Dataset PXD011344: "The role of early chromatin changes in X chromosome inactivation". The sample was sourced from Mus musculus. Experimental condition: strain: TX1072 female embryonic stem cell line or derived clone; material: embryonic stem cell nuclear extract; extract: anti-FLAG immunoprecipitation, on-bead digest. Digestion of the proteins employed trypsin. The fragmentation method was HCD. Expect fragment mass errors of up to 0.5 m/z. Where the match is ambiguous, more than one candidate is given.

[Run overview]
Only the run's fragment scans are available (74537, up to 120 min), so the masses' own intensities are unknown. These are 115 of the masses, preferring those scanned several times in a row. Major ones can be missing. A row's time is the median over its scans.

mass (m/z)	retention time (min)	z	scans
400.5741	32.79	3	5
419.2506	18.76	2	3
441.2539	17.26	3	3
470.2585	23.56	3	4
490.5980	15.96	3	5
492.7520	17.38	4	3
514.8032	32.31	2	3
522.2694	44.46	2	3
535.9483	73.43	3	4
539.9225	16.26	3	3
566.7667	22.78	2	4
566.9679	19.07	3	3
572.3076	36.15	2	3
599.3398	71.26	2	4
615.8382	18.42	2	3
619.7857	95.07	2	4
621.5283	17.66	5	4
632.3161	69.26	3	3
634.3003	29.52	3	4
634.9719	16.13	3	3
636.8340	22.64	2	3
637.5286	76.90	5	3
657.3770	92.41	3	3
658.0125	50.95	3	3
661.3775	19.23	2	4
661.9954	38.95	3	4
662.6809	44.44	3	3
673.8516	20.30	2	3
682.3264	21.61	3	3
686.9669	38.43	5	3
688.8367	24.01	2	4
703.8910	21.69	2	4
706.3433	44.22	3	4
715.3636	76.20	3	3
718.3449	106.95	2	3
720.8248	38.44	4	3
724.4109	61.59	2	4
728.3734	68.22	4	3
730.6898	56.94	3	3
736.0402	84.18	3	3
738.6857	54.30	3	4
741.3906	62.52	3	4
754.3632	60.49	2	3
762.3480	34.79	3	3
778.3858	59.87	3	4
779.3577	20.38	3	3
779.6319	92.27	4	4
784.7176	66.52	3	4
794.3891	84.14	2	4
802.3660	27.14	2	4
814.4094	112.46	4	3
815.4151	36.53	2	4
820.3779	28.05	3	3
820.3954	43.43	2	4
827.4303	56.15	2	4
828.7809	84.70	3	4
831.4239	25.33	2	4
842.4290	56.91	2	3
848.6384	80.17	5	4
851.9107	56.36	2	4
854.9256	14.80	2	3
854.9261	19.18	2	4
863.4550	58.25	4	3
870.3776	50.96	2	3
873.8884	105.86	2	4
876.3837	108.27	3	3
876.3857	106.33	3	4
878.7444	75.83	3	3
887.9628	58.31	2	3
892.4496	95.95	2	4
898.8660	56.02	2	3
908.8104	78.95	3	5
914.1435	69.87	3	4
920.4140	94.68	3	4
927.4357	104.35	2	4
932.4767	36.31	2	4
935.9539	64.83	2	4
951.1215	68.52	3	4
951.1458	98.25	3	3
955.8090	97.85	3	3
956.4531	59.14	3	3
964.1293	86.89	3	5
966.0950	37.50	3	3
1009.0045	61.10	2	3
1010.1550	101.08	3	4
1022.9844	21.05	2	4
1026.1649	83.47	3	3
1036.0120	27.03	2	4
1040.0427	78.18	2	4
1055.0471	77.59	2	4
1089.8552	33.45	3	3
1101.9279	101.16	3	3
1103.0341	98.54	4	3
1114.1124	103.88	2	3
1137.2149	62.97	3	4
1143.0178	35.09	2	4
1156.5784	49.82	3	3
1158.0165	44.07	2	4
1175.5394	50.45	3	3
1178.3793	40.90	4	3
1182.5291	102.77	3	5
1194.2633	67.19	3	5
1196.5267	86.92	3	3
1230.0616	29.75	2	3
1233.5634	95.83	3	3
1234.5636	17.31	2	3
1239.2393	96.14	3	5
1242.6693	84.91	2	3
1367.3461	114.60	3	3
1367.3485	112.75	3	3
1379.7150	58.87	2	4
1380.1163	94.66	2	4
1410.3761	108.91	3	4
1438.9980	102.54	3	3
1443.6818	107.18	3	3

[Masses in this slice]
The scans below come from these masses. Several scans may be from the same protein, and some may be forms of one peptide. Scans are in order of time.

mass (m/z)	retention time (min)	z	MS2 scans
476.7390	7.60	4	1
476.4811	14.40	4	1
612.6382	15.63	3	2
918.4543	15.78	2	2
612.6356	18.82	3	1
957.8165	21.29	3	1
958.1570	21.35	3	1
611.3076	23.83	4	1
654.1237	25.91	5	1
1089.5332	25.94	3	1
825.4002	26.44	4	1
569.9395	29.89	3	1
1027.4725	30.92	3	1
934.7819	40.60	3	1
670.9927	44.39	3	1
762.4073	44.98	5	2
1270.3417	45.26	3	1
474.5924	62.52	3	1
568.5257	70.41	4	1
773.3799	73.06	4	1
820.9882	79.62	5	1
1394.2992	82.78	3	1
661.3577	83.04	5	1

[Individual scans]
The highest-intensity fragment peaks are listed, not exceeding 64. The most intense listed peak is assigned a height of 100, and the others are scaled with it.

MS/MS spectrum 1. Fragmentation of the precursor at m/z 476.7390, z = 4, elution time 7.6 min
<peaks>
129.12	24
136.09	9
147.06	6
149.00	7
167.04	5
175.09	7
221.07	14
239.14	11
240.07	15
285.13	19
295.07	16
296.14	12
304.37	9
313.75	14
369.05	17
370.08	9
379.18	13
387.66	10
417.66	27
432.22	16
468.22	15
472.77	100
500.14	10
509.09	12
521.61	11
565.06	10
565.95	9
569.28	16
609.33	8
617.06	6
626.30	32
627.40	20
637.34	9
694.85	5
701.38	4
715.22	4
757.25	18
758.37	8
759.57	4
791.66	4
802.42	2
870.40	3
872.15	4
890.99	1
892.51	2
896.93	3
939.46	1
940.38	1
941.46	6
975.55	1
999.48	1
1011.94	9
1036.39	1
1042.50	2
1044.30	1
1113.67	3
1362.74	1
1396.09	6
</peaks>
ID: QKYPHHATAIMGHQER [near certain]
From: Sickle tail protein (Skt, A2AQ25)
Annotation: {"b2 2+": 129.12, "Imm-Y": 136.09, "y1": 175.09, "b2-H2O": 239.14, "b2-NH3": 240.07, "y4 2+": 285.13, "y2": 304.37, "y5 2+": 313.75, "y6 2+": 379.18, "y11 3+": 417.66, "y3": 432.22, "b4-NH3": 500.14, "y9 2+": 521.61, "y4": 569.28, "y5-NH3": 609.33, "y5": 626.30, "b5-NH3": 637.34, "y6": 757.25, "y6 13C": 758.37, "y7": 870.40, "y8": 941.46, "y9": 1042.50, "y10": 1113.67}

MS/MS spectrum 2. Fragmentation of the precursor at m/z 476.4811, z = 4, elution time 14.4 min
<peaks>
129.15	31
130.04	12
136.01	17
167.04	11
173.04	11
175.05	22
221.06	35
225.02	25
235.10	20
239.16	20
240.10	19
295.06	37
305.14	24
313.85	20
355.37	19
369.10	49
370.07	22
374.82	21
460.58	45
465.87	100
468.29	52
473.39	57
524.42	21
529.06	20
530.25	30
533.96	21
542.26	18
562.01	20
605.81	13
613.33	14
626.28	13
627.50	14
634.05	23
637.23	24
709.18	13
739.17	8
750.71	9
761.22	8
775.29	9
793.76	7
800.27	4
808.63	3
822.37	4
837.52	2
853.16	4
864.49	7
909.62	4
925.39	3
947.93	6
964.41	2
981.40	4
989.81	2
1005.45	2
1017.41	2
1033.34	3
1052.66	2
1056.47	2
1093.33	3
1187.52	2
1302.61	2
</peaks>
ID: (-17.03)-QKYPHHATAIM(+15.99)GHQER [near certain]
From: Sickle tail protein (Skt, A2AQ25)
Annotation: {"Imm-Y": 136.01, "y1": 175.05, "y5 2+ or y8-H2O 3+": 313.85, "b8 2+": 473.39, "y9 2+": 530.25, "b14 3+": 533.96, "y5": 626.28, "y11 2+": 634.05, "b5": 637.23, "y13 2+": 750.71, "b14 2+": 800.27, "b9": 1017.41}

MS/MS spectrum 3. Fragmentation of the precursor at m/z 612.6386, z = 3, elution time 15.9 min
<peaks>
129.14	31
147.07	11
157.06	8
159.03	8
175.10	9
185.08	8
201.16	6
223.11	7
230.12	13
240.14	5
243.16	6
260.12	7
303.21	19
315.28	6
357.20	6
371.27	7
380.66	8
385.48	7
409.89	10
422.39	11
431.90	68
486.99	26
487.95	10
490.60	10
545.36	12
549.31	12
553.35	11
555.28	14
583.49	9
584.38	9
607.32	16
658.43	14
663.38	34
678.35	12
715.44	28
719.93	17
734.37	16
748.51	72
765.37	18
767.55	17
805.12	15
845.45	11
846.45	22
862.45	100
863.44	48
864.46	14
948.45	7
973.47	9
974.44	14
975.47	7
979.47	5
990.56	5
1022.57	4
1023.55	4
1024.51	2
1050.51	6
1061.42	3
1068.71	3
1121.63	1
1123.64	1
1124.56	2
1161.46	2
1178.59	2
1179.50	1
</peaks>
ID: SSKEILGMQPSEMDRK [near certain]
From: Sickle tail protein (Skt, A2AQ25)
Annotation: {"y1-H2O": 129.14, "y1 or a2": 147.07, "b2-H2O": 157.06, "b2": 175.10, "y2 or b3": 303.21, "b5": 545.36, "y4": 549.31, "b6": 658.43, "y5": 678.35, "b7": 715.44, "y6": 765.37, "y13 2+ or b14 2+": 767.55, "b15 2+ or y7-NH3": 845.45, "b8": 846.45, "y7": 862.45, "y7 13C": 863.44, "y8-NH3": 973.47, "b9": 974.44, "b9 13C": 975.47, "y8": 990.56, "y9": 1121.63, "y10": 1178.59, "y10 13C": 1179.50}

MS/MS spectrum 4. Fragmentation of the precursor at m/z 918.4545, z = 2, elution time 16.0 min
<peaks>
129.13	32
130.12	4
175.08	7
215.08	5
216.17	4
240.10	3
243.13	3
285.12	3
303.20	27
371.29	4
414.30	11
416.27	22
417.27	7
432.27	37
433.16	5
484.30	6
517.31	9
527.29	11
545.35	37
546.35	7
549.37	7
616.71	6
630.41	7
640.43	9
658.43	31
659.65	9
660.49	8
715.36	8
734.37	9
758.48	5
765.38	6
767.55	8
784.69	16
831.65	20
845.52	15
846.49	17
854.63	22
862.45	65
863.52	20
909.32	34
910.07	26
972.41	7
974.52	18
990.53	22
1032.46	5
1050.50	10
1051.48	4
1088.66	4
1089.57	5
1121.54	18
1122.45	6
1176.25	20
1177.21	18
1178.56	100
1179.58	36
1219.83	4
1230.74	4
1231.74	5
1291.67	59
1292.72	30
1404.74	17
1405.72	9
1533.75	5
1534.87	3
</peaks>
Same neutral mass as scan 3, at another charge and at about the same time. Recurring here: scan 3's b8, b9, y4, y6, y7, y8, y9 and y10.
ID: SSKEILGMQPSEMDRK [near certain]
From: Sickle tail protein (Skt, A2AQ25)
Annotation: {"y1-H2O": 129.13, "b2": 175.08, "b3-H2O": 285.12, "b3 or y2": 303.20, "b4-H2O": 414.30, "b4": 432.27, "b4 13C": 433.16, "a5": 517.31, "b5-H2O": 527.29, "b5": 545.35, "b5 13C": 546.35, "y4": 549.37, "a6": 630.41, "b6-H2O": 640.43, "b6": 658.43, "b7": 715.36, "y6": 765.38, "y13 2+ or b14 2+": 767.55, "y14 2+": 831.65, "y7-NH3 or b15 2+": 845.52, "b8": 846.49, "y7": 862.45, "y7 13C": 863.52, "parent-H2O 2+": 909.32, "y8-H2O": 972.41, "b9": 974.52, "y8": 990.53, "y9": 1121.54, "y9 13C": 1122.45, "y10": 1178.56, "y10 13C": 1179.58, "y11": 1291.67, "y11 13C": 1292.72, "y12": 1404.74, "y12 13C": 1405.72}

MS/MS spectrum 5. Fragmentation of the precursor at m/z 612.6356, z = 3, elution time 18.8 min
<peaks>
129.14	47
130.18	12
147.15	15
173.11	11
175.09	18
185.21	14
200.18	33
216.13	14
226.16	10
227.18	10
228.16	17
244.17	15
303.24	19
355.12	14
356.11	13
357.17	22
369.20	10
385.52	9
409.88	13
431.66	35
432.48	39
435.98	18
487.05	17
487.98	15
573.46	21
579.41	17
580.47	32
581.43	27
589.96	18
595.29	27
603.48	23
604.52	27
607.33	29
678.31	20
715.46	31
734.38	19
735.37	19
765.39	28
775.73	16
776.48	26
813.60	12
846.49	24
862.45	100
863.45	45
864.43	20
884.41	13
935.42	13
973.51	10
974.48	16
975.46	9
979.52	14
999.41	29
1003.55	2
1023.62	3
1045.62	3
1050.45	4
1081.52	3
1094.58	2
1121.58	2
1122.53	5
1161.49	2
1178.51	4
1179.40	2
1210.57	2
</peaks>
Same precursor as scan 3, but 3 min later. Shared peaks include that scan's b7, b8, b9, y5, y6, y7, y9 and y10.
ID: SSKEILGMQPSEMDRK [near certain]
From: Sickle tail protein (Skt, A2AQ25)
Annotation: {"y1-H2O": 129.14, "y1": 147.15, "b2": 175.09, "y2 or b3": 303.24, "y7 2+ or y11 3+": 431.66, "y10 2+": 589.96, "y5": 678.31, "b7": 715.46, "y6": 765.39, "b8": 846.49, "y7": 862.45, "y7 13C": 863.45, "y8-NH3": 973.51, "b9": 974.48, "b9 13C": 975.46, "y9": 1121.58, "y10-NH3": 1161.49, "y10": 1178.51, "y10 13C": 1179.40}

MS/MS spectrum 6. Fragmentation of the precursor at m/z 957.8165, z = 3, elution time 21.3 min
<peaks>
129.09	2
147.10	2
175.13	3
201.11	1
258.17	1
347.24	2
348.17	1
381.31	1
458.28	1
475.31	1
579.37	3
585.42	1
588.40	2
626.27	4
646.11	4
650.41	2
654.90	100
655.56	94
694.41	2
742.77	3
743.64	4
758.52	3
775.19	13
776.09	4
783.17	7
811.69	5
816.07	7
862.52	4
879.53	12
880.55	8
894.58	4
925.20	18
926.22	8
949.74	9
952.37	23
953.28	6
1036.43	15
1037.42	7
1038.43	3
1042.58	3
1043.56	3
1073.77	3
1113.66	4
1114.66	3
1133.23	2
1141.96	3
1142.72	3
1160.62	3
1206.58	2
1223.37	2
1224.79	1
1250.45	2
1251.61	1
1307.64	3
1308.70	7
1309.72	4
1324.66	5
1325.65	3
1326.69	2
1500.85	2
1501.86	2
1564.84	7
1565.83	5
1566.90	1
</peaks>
Relative to scan 1, this peptide measures about 967.50 Da heavier. Recurring here: scan 1's y1, y5, y9 and y10.
ID: EAFLEHLKQKYPHHATAIMGHQER [very likely]
From: Sickle tail protein (Skt, A2AQ25)
Annotation: {"y1": 175.13, "b2": 201.11, "y5": 626.27, "b13 2+": 811.69, "y15-H2O 2+": 879.53, "y16 2+": 952.37, "y9": 1042.58, "y10": 1113.66, "y10 13C": 1114.66, "y11": 1250.45, "y11 13C": 1251.61}

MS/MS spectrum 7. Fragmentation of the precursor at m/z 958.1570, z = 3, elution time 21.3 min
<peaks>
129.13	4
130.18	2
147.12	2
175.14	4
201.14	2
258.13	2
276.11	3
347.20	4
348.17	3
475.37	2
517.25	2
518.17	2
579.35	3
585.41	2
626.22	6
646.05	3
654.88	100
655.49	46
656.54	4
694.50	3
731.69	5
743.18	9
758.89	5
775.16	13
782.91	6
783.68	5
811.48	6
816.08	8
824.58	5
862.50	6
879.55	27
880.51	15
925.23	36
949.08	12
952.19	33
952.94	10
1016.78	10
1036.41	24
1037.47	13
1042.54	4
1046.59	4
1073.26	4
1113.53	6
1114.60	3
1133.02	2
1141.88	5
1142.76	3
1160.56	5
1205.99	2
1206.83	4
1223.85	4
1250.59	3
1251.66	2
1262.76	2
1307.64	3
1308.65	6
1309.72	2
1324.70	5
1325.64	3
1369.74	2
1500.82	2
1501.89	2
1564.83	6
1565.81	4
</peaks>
ID: EAFLEHLKQKYPHHATAIMGHQER at M+1 [near certain]
From: Sickle tail protein (Skt, A2AQ25)
Annotation: {"y1": 175.14, "b2": 201.14, "y5": 626.22, "b12 2+ or y13 2+": 743.18, "b13 2+": 811.48, "y14 2+": 824.58, "y15-H2O 2+": 879.55, "y17 2+": 1016.78, "y9": 1042.54, "y18 2+": 1073.26, "y10": 1113.53, "y10 13C": 1114.60, "y19 2+": 1141.88, "y20 2+": 1205.99, "y11": 1250.59, "y11 13C": 1251.66}

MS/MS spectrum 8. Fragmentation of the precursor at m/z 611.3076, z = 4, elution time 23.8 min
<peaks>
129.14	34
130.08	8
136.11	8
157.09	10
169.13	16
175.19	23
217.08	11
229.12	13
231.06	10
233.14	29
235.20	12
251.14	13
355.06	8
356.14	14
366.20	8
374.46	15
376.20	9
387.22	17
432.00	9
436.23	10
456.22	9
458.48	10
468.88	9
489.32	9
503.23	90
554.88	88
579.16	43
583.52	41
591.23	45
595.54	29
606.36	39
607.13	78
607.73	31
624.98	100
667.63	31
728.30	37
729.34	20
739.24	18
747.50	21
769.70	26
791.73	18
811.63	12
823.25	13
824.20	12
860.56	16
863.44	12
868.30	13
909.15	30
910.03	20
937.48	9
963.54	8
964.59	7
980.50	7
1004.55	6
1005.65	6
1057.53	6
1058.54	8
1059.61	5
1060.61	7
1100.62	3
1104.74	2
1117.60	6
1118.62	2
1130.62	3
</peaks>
ID: M(+15.99)IDLHPHLNTHGPPHTLQPDR [near certain]
From: Sickle tail protein (Skt, A2AQ25)
Annotation: {"y1-H2O": 157.09, "y1": 175.19, "a2": 233.14, "b3": 376.20, "y3": 387.22, "b4": 489.32, "parent-H2O 4+": 607.13, "y19 3+": 728.30, "y15 2+ or b7": 860.56, "y16 2+": 909.15, "y8": 963.54, "y9": 1060.61, "y10-NH3": 1100.62, "y10": 1117.60, "y10 13C": 1118.62}

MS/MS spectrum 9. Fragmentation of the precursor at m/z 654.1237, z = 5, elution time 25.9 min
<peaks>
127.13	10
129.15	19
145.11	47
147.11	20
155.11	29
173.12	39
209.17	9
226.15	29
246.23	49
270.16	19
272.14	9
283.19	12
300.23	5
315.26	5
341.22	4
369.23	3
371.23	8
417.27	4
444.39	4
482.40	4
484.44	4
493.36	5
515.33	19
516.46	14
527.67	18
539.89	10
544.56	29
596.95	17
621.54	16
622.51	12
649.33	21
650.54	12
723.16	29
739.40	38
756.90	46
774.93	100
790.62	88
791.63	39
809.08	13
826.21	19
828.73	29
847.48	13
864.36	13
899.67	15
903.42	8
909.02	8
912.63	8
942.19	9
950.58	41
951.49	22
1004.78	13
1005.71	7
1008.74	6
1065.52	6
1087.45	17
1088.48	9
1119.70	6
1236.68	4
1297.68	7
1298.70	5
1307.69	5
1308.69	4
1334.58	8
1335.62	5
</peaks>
ID: ATAAEVLKHQEETAHAPGQPLHCSTGSPGDVK [near certain]
From: Sickle tail protein (Skt, A2AQ25)
Annotation: {"y1-H2O": 129.15, "a2": 145.11, "y1": 147.11, "b2-H2O": 155.11, "b2": 173.12, "b3-H2O": 226.15, "y2": 246.23, "b6 2+": 272.14, "b4": 315.26, "b5": 444.39, "y5": 515.33, "y16 3+": 527.67, "y11 2+": 544.56, "y18 3+": 596.95, "y13 2+": 649.33, "y16 2+": 790.62, "b15 2+": 809.08, "y17 2+": 826.21, "y24 3+": 828.73, "y9": 847.48, "y26 3+": 909.02, "y27 3+": 942.19, "y10 or b28 3+": 950.58, "y29 3+": 1008.74, "y11": 1087.45, "y11 13C": 1088.48, "y13": 1297.68, "y13 13C": 1298.70, "b12": 1307.69, "b12 13C": 1308.69}

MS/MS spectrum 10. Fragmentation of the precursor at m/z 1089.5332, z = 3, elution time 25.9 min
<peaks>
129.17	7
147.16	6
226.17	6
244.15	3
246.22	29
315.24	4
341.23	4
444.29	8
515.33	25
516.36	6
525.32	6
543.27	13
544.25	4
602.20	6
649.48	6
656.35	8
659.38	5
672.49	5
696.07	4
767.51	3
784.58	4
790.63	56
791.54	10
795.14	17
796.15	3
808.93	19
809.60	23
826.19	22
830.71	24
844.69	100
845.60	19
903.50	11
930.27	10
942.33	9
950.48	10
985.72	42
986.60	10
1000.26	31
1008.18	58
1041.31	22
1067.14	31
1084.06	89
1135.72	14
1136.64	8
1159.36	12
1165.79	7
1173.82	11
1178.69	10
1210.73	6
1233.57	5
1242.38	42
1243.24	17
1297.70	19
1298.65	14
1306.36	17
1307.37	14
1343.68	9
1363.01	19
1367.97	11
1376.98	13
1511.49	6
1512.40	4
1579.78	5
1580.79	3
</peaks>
Same neutral mass as scan 9, in a different charge state and at about the same time. Shared peaks include scan 9's b15 2+, y1, y2, y5, y13, y13 2+, y16 2+ and y17 2+.
ID: ATAAEVLKHQEETAHAPGQPLHCSTGSPGDVK [near certain]
From: Sickle tail protein (Skt, A2AQ25)
Annotation: {"y1-H2O": 129.17, "y1": 147.16, "b3-H2O": 226.17, "b3": 244.15, "y2": 246.22, "b4": 315.24, "b5": 444.29, "y5": 515.33, "y5 13C": 516.36, "b6": 543.27, "y6": 602.20, "y13 2+": 649.48, "b7": 656.35, "y7": 659.38, "b8-NH3": 767.51, "b8": 784.58, "y16 2+": 790.63, "b15 2+": 808.93, "y17 2+": 826.19, "b16 2+": 844.69, "b9-H2O": 903.50, "y19 2+": 930.27, "y10": 950.48, "b19 2+": 985.72, "b30 3+": 1008.18, "b22 2+": 1159.36, "y23 2+": 1173.82, "b11": 1178.69, "b23 2+": 1210.73, "y24 2+": 1242.38, "y13": 1297.70, "y13 13C": 1298.65, "y25 2+": 1306.36, "y26 2+": 1363.01, "b27-H2O 2+": 1367.97, "b27 2+": 1376.98, "b30 2+": 1511.49, "y16": 1579.78, "y16 13C": 1580.79}

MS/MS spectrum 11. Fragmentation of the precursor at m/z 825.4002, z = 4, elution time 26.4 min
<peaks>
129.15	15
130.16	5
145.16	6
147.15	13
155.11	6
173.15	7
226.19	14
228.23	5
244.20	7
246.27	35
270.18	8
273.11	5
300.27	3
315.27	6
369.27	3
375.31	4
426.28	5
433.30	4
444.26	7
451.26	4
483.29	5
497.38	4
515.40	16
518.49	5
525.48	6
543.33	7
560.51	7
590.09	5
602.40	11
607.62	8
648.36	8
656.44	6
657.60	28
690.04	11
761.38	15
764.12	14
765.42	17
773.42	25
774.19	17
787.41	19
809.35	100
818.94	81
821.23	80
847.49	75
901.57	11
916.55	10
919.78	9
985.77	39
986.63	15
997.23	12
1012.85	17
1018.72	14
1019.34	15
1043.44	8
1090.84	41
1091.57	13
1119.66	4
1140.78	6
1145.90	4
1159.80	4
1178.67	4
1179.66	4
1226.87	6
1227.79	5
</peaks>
Against scan 9, this peptide measures about 31.99 Da heavier. Shared peaks include scan 9's b2, b4, b5, b15 2+, y1, y2, y5 and y9. Shifted by that mass, divided by the ion's charge: scan 9's y11 to 1119.66, y11 2+ to 560.51, y18 3+ to 607.62, y26 3+ to 919.78, y29 3+ to 1019.34.
ID: ATAAEVLKHQEETAHAPGQPLHC(+31.99)STGSPGDVK [very likely]
From: Sickle tail protein (Skt, A2AQ25)
Annotation: {"y1-H2O": 129.15, "a2": 145.16, "y1": 147.15, "b2-H2O": 155.11, "b2": 173.15, "b3-H2O": 226.19, "y2-H2O": 228.23, "b3": 244.20, "y2": 246.27, "b4": 315.27, "b5-H2O": 426.28, "b5": 444.26, "y5-H2O": 497.38, "y5": 515.40, "b6": 543.33, "y11 2+": 560.51, "y6": 602.40, "y18 3+": 607.62, "b7": 656.44, "b19 3+": 657.60, "b20 3+": 690.04, "b22 3+": 773.42, "b15 2+": 809.35, "parent-H2O 4+": 821.23, "y9": 847.49, "y18-H2O 2+": 901.57, "y26 3+": 919.78, "b19 2+": 985.77, "b30 3+": 1018.72, "y29 3+": 1019.34, "b21 2+": 1090.84, "y11": 1119.66, "b11": 1178.67, "b11 13C": 1179.66, "b23 2+": 1226.87}

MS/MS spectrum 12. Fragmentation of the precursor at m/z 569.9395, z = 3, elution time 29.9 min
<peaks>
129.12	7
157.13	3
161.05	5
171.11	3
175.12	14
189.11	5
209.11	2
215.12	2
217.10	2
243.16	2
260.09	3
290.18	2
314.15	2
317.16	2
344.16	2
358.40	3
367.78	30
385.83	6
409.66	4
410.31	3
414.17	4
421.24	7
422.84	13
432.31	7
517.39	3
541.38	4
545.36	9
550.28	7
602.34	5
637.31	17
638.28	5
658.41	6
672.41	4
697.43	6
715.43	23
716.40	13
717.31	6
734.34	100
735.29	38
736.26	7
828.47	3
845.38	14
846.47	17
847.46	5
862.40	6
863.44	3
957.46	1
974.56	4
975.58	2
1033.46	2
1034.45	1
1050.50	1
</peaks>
Against scan 5, this peptide measures about 128.09 Da lighter. Shared peaks include that scan's b7, b8 and b9. Shifted by that mass: scan 5's y5 to 550.28 (y4 here), y6 to 637.31 (y5 here), y7 to 734.34 (y6 here), y10 to 1050.50 (y9 here).
ID: SSKEILGMQPSEMDR [near certain]
From: Sickle tail protein (Skt, A2AQ25)
Annotation: {"y1 or b2": 175.12, "y2": 290.18, "b7 2+": 358.40, "y6 2+": 367.78, "b4-H2O": 414.17, "y3": 421.24, "y7-H2O 2+": 422.84, "b4": 432.31, "b5": 545.36, "y4": 550.28, "y5": 637.31, "y5 13C": 638.28, "b6": 658.41, "b7-H2O": 697.43, "b7": 715.43, "b7 13C": 716.40, "y6": 734.34, "y6 13C": 735.29, "b8-H2O": 828.47, "y7-NH3": 845.38, "b8": 846.47, "b8 13C": 847.46, "y7": 862.40, "y7 13C": 863.44, "b9": 974.56, "b9 13C": 975.58, "y9": 1050.50}

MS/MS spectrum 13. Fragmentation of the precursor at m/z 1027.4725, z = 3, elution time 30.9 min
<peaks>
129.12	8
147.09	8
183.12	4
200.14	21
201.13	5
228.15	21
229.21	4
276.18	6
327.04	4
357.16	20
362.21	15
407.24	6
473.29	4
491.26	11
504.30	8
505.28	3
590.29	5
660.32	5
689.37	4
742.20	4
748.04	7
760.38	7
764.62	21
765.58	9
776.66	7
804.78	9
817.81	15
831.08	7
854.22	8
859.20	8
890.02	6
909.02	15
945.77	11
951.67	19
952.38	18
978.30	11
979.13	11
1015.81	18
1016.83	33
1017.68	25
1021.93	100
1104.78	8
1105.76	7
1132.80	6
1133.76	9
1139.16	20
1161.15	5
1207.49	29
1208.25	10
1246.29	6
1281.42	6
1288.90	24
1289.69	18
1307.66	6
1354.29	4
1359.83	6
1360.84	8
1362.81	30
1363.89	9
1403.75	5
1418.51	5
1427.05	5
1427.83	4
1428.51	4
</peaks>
ID: NLEFYHEDVRKSDVECEN(+0.98)GPQVESQK [likely]; alternatively NLEFYHEDVRKSDVECENGPQ(+0.98)VESQK [long shot]
The doubt is over which residue is modified.
From: Sickle tail protein (Skt, A2AQ25), if the peptide is right
Annotation (first sequence): {"y1-H2O": 129.12, "y1": 147.09, "a2": 200.14, "b2": 228.15, "b3": 357.16, "y3": 362.21, "y4-H2O": 473.29, "y4": 491.26, "b4": 504.30, "b4 13C": 505.28, "y5": 590.29, "b13 2+": 817.81, "y23 3+": 909.02, "b25 3+": 979.13, "y18 2+": 1016.83, "b19 2+": 1133.76, "y20 2+": 1139.16, "y21 2+": 1207.49, "b21 2+": 1246.29, "y22 2+": 1288.90, "y23 2+": 1362.81, "y24 2+": 1427.05}

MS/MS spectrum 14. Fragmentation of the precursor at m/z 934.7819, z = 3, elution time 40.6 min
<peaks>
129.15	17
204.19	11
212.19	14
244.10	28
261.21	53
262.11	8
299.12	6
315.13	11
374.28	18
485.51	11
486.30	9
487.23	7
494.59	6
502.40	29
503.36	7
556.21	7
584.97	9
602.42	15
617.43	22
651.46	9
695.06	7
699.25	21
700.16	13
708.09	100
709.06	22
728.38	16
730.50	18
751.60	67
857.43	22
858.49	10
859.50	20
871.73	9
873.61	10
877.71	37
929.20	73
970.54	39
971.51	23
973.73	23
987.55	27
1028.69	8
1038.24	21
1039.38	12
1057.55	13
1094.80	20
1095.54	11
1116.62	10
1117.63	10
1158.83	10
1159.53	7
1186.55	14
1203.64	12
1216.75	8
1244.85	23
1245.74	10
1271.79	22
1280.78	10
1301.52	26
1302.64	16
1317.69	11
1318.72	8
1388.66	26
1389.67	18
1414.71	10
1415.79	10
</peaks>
ID: GDAAGDKLELSEDSPNSEQELDKIGGK [near certain]
From: Sickle tail protein (Skt, A2AQ25)
Annotation: {"y1-H2O": 129.15, "y2": 204.19, "b3": 244.10, "y3": 261.21, "b4": 315.13, "y4": 374.28, "b6": 487.23, "y9 2+": 494.59, "y5": 502.40, "y5 13C": 503.36, "y11 2+": 602.42, "y6": 617.43, "b13 2+": 651.46, "b14 2+": 695.06, "y13 2+": 708.09, "b8": 728.38, "y7": 730.50, "y14 2+": 751.60, "b9": 857.43, "b9 13C": 858.49, "y8": 859.50, "y16 2+": 873.61, "y25 3+": 877.71, "parent-H2O 3+": 929.20, "b10": 970.54, "b10 13C": 971.51, "y18 2+": 973.73, "y9": 987.55, "y19 2+": 1038.24, "b11": 1057.55, "y20 2+": 1094.80, "y10": 1116.62, "y21 2+": 1158.83, "b12": 1186.55, "y11": 1203.64, "y23 2+": 1244.85, "b24 2+": 1271.79, "b13": 1301.52, "b13 13C": 1302.64, "y12": 1317.69, "y12 13C": 1318.72, "b14": 1388.66, "b14 13C": 1389.67, "y13": 1414.71, "y13 13C": 1415.79}

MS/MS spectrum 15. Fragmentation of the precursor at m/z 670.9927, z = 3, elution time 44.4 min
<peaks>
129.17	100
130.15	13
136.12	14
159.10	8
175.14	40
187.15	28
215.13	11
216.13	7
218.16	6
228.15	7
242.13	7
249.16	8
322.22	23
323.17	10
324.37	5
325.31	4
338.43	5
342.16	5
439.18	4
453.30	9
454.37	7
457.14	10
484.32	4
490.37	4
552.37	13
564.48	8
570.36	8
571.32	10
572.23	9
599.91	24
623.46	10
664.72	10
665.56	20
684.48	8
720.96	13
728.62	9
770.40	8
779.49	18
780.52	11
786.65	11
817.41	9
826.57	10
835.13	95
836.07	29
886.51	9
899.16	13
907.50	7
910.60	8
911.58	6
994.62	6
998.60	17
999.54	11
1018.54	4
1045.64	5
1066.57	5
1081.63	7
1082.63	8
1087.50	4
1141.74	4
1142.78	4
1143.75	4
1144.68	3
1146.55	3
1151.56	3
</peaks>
ID: DVKPDEDMSSKNLVMFR [near certain]
From: Sickle tail protein (Skt, A2AQ25)
Annotation: {"y1": 175.14, "a2": 187.15, "b2": 215.13, "y2": 322.22, "y3": 453.30, "y4": 552.37, "y15 3+": 599.91, "b6": 684.48, "y6": 779.49, "y6 13C": 780.52, "y13 2+": 786.65, "y14 2+": 835.13, "y15 2+": 899.16, "y7": 907.50, "y8": 994.62, "y9": 1081.63, "b10-NH3": 1087.50}

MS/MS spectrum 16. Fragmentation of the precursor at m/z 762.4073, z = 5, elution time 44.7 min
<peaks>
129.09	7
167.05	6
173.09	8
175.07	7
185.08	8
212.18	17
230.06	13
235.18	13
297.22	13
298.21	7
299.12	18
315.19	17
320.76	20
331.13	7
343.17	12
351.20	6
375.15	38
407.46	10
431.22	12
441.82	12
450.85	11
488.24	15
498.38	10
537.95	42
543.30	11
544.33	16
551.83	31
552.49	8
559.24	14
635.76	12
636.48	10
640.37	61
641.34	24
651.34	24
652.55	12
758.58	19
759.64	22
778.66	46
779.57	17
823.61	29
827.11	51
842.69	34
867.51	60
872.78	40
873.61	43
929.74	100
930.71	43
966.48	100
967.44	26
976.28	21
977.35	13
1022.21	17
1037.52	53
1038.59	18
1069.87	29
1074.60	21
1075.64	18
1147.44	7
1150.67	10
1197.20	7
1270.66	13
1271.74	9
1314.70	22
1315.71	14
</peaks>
ID: GDGLVAPRPGSVAHPPHVIPNSPPSTPVPHSLPPSPSR [near certain]
From: Sickle tail protein (Skt, A2AQ25)
Annotation: {"b2": 173.09, "y1": 175.07, "b3-H2O": 212.18, "b3": 230.06, "a4": 315.19, "y6 2+": 320.76, "b4": 343.17, "y10 2+": 537.95, "y5": 543.30, "y6": 640.37, "y6 13C": 641.34, "y19 3+": 651.34, "y15 2+": 778.66, "b17 2+": 823.61, "y16 2+": 827.11, "b19 2+": 929.74, "y19 2+": 976.28, "b22-H2O 2+": 1069.87, "y10": 1074.60, "y10 13C": 1075.64, "y12": 1270.66, "y12 13C": 1271.74, "b14": 1314.70, "b14 13C": 1315.71}

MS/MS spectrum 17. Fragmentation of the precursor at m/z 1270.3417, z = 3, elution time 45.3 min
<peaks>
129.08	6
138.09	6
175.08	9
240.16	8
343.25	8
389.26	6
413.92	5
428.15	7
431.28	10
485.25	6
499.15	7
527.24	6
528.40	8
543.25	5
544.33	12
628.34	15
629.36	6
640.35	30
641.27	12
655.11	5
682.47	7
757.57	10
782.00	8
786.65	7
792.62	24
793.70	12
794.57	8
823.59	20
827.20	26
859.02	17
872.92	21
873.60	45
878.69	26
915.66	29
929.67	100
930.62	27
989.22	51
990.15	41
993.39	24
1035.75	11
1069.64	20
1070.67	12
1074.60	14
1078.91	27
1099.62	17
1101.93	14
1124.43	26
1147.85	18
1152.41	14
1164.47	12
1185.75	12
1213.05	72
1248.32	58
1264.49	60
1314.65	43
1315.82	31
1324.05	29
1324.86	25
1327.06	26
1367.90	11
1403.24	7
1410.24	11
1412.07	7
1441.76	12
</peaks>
ID: GDGLVAPRPGSVAHPPHVIPNSPPSTPVPHSLPPSPSR at M+1 [toss-up]; alternatively GDGLVAPRPGSVAHPPHVIPN(+0.98)SPPSTPVPHSLPPSPSR [long shot]
The 1 Da shift has two readings: isotope or deamidation.
From: Sickle tail protein (Skt, A2AQ25)
Annotation (first sequence): {"y1": 175.08, "b4": 343.25, "y4-H2O": 428.15, "a6": 485.25, "y5": 543.25, "y6": 640.35, "y6 13C": 641.27, "b17 2+": 823.59, "y16 2+": 827.20, "b18 2+": 872.92, "b19 2+": 929.67, "b22-H2O 2+": 1069.64, "y10": 1074.60, "b22 2+": 1078.91, "y32 3+": 1099.62, "y36 3+": 1213.05, "b14": 1314.65, "b14 13C": 1315.82, "b28 2+": 1367.90, "y14-NH3": 1441.76}

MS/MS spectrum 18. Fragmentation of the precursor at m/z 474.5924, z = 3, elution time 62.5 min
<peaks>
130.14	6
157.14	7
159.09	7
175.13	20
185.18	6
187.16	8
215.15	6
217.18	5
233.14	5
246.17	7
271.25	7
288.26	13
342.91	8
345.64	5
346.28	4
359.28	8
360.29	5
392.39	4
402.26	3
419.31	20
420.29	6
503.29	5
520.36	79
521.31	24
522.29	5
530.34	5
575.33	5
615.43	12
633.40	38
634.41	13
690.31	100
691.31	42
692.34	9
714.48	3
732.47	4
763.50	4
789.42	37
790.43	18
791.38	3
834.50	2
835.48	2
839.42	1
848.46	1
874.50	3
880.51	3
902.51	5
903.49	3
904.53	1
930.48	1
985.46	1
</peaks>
ID: VRSMTDVLTMLR [near certain]
From: Sickle tail protein (Skt, A2AQ25)
Annotation: {"y1-H2O": 157.14, "y1": 175.13, "y2-NH3": 271.25, "y2": 288.26, "b6 2+": 345.64, "y3-NH3": 402.26, "y3": 419.31, "y3 13C": 420.29, "y4-NH3": 503.29, "y4": 520.36, "y4 13C": 521.31, "b5": 575.33, "y5-H2O or b11-H2O 2+": 615.43, "y5": 633.40, "y5 13C": 634.41, "b6": 690.31, "b6 13C": 691.31, "y6-H2O": 714.48, "y6": 732.47, "b7": 789.42, "b7 13C": 790.43, "b8": 902.51, "b8 13C": 903.49}

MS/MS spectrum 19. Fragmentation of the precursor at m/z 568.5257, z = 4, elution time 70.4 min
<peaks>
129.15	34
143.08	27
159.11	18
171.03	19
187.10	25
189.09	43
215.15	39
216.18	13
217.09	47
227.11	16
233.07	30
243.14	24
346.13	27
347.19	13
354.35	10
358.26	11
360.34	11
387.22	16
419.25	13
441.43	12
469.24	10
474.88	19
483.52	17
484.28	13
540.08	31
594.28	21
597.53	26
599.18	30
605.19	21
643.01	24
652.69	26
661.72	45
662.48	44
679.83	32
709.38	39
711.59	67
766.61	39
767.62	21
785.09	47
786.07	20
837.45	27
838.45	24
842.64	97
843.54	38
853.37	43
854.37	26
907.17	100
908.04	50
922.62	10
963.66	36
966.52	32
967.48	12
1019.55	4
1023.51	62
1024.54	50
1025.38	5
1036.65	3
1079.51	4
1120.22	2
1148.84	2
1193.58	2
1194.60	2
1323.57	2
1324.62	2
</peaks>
ID: LCELEDFVEDLKKDSSSTGR [near certain]
From: Sickle tail protein (Skt, A2AQ25)
Annotation: {"a2": 189.09, "b2": 217.09, "b3": 346.13, "y10 3+": 360.34, "y8 2+": 419.25, "y13 3+": 474.88, "y9 2+": 483.52, "y10 2+": 540.08, "y6": 594.28, "y11 2+ or b10 2+": 597.53, "y16 3+": 605.19, "y17 3+": 643.01, "y12 2+": 661.72, "y7": 709.38, "y13 2+": 711.59, "y14 2+": 785.09, "y8": 837.45, "y15 2+": 842.64, "y16 2+": 907.17, "y17 2+": 963.66, "y19 2+": 1079.51}

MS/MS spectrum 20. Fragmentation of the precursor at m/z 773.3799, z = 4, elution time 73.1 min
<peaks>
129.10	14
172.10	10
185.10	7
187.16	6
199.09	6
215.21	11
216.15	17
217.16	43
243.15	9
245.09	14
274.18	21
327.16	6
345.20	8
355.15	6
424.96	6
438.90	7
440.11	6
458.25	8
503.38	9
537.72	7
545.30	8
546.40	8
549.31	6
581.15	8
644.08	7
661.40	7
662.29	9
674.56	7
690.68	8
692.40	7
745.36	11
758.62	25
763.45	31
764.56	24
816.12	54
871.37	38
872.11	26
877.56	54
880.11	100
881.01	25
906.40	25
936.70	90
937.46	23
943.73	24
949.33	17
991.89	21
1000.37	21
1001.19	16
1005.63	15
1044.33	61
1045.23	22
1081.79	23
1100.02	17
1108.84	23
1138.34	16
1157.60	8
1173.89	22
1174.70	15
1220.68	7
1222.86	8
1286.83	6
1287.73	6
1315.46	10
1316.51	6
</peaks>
ID: MLESPSVAIYIKDDSRN(+0.98)VYYELNDVR [likely]; alternatively MLESPSVAIYIKDDSR(+0.98)NVYYELNDVR [long shot]
The doubt is over which residue is modified.
From: Sickle tail protein (Skt, A2AQ25)
Annotation (first sequence): {"a2": 217.16, "b2": 245.09, "y2": 274.18, "y4": 503.38, "y6": 745.36, "y20 3+": 816.12, "y22 3+": 877.56, "y14 2+": 880.11, "y15 2+ or y24-H2O 3+": 943.73, "y16 2+": 1000.37, "b20 2+ or y19 2+": 1173.89}

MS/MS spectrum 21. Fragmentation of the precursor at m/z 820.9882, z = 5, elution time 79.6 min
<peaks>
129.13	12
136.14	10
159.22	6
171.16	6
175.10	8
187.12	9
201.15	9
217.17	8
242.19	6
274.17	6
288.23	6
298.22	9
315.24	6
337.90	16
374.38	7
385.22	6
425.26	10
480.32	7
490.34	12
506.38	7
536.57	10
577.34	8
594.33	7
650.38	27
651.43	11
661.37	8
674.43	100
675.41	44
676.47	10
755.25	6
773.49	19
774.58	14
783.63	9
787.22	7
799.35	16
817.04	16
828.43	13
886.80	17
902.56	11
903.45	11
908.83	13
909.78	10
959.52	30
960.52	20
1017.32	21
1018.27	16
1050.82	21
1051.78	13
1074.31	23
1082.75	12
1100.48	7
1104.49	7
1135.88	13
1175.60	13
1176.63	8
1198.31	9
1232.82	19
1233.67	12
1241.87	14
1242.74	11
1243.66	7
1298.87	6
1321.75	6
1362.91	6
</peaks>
ID: LSHSPQPPNLGDPVEHLSETSGDSLEAMSEGEVPSPFAR [near certain]
From: Sickle tail protein (Skt, A2AQ25)
Annotation: {"y1": 175.10, "b2": 201.15, "y6 2+": 337.90, "b7 2+": 374.38, "b4": 425.26, "y4": 490.34, "b10 2+": 536.57, "y5": 577.34, "b6": 650.38, "b6 13C": 651.43, "y6": 674.43, "y6 13C": 675.41, "y7": 773.49, "b23 3+": 799.35, "b24 3+": 828.43, "y8": 902.56, "b26 3+": 908.83, "y9": 959.52, "y9 13C": 960.52, "y11": 1175.60, "y11 13C": 1176.63, "b23 2+": 1198.31, "b24-H2O 2+": 1232.82, "b24 2+": 1241.87, "b12": 1243.66, "b26 2+": 1362.91}

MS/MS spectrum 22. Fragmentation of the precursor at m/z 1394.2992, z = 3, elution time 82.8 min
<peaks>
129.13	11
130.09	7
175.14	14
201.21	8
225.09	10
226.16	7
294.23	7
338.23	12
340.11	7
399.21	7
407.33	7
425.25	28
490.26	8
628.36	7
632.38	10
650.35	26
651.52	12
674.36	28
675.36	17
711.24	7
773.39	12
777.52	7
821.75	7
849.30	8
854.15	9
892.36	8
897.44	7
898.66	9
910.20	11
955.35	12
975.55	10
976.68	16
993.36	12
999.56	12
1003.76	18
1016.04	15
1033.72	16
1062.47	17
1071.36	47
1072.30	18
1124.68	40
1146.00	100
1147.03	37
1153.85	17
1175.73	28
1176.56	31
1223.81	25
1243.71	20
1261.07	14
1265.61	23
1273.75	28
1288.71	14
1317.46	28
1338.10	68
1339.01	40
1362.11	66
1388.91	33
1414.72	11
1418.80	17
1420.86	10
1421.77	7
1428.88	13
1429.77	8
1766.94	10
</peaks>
ID: LSHSPQPPNLGDPVEHLSETSGDSLEAMS(+79.97)EGEVPSPFAR [long shot]; alternatively LSHSPQPPNLGDPVEHLS(+79.97)ETSGDSLEAMSEGEVPSPFAR [long shot]; alternatively LSHSPQPPNLGDPVEHLSETS(+79.97)GDSLEAMSEGEVPSPFAR [long shot]; alternatively LSHSPQPPNLGDPVEHLSETSGDS(+79.97)LEAMSEGEVPSPFAR [long shot]
The doubt is over which residue is modified.
From: Sickle tail protein (Skt, A2AQ25), if the peptide is right
Annotation (first sequence): {"y1": 175.14, "b2": 201.21, "b3": 338.23, "b4-H2O": 407.33, "b4": 425.25, "y4": 490.26, "y11 2+": 628.36, "b6-H2O": 632.38, "b6": 650.35, "b6 13C": 651.52, "y6": 674.36, "y7": 773.39, "b17 2+": 910.20, "y32 3+": 1146.00, "b12": 1243.71, "y12-H3PO4": 1288.71, "parent-H3PO4 3+": 1362.11}

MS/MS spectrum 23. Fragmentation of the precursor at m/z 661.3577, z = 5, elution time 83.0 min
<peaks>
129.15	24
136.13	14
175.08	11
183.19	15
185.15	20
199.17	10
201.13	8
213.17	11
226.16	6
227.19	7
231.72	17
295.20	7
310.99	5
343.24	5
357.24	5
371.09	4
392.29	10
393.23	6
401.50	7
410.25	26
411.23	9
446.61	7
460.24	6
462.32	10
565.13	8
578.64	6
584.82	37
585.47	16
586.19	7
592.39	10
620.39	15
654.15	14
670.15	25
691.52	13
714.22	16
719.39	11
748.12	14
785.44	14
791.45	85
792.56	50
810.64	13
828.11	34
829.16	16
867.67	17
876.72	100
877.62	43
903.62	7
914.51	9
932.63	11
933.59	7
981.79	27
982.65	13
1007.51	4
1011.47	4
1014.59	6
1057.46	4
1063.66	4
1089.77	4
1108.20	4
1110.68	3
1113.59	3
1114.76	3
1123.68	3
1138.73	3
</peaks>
ID: VLGSVEFSLPPSQPLPAGTSPIHTSLLDMRR [very likely]
From: Sickle tail protein (Skt, A2AQ25)
Annotation: {"y1": 175.08, "a2": 185.15, "b2": 213.17, "y3 2+": 231.72, "b4": 357.24, "b8 2+": 410.25, "y3": 462.32, "y9 2+": 565.13, "y16 3+": 584.82, "b6": 585.47, "y11 2+": 670.15, "y6-H2O or y22-H2O 3+": 785.44, "y22 3+ or a8": 791.45, "y15 2+": 828.11, "y16-H2O 2+": 867.67, "y16 2+": 876.72, "b9-H2O": 914.51, "b9": 932.63, "b9 13C": 933.59, "y18 2+": 981.79, "b10-H2O": 1011.47, "y9-H2O": 1110.68}

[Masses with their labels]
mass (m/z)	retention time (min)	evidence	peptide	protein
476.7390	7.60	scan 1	QKYPHHATAIMGHQER	Skt
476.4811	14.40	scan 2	(-17.03)-QKYPHHATAIM(+15.99)GHQER	Skt
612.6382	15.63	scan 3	SSKEILGMQPSEMDRK	Skt
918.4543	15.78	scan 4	SSKEILGMQPSEMDRK	Skt
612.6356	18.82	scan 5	SSKEILGMQPSEMDRK	Skt
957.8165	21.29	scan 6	EAFLEHLKQKYPHHATAIMGHQER	Skt
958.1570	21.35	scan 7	EAFLEHLKQKYPHHATAIMGHQER at M+1	Skt
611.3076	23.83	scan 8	M(+15.99)IDLHPHLNTHGPPHTLQPDR	Skt
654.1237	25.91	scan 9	ATAAEVLKHQEETAHAPGQPLHCSTGSPGDVK	Skt
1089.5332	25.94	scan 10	ATAAEVLKHQEETAHAPGQPLHCSTGSPGDVK	Skt
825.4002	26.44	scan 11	ATAAEVLKHQEETAHAPGQPLHC(+31.99)STGSPGDVK	Skt
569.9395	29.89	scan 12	SSKEILGMQPSEMDR	Skt
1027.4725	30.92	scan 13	NLEFYHEDVRKSDVECEN(+0.98)GPQVESQK (uncertain)	Skt, if the peptide is right
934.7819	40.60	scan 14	GDAAGDKLELSEDSPNSEQELDKIGGK	Skt
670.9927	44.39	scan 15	DVKPDEDMSSKNLVMFR	Skt
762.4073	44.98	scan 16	GDGLVAPRPGSVAHPPHVIPNSPPSTPVPHSLPPSPSR	Skt
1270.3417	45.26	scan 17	GDGLVAPRPGSVAHPPHVIPNSPPSTPVPHSLPPSPSR at M+1 (uncertain)	Skt
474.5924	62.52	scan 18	VRSMTDVLTMLR	Skt
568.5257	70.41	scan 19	LCELEDFVEDLKKDSSSTGR	Skt
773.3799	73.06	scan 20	MLESPSVAIYIKDDSRN(+0.98)VYYELNDVR (site uncertain)	Skt
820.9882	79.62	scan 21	LSHSPQPPNLGDPVEHLSETSGDSLEAMSEGEVPSPFAR	Skt
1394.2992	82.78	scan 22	LSHSPQPPNLGDPVEHLSETSGDSLEAMS(+79.97)EGEVPSPFAR (only a guess)	Skt, if the peptide is right
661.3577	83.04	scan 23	VLGSVEFSLPPSQPLPAGTSPIHTSLLDMRR	Skt

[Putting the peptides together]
- Scans 1, 2, 3, 4, 5, 6, 7, 8, 9, 10, 11, 12, 14, 15, 16, 17, 18, 19, 20, 21 and 23: 14 peptides of Sickle tail protein (Skt, A2AQ25). These scans cover residues 74-89, 91-114, 124-162, 226-251, 292-329, 372-388, 483-503, 621-651, 725-744, 807-818, 843-874 and 1022-1048 of its 1946 residues. Scans 13 and 22 may belong here too.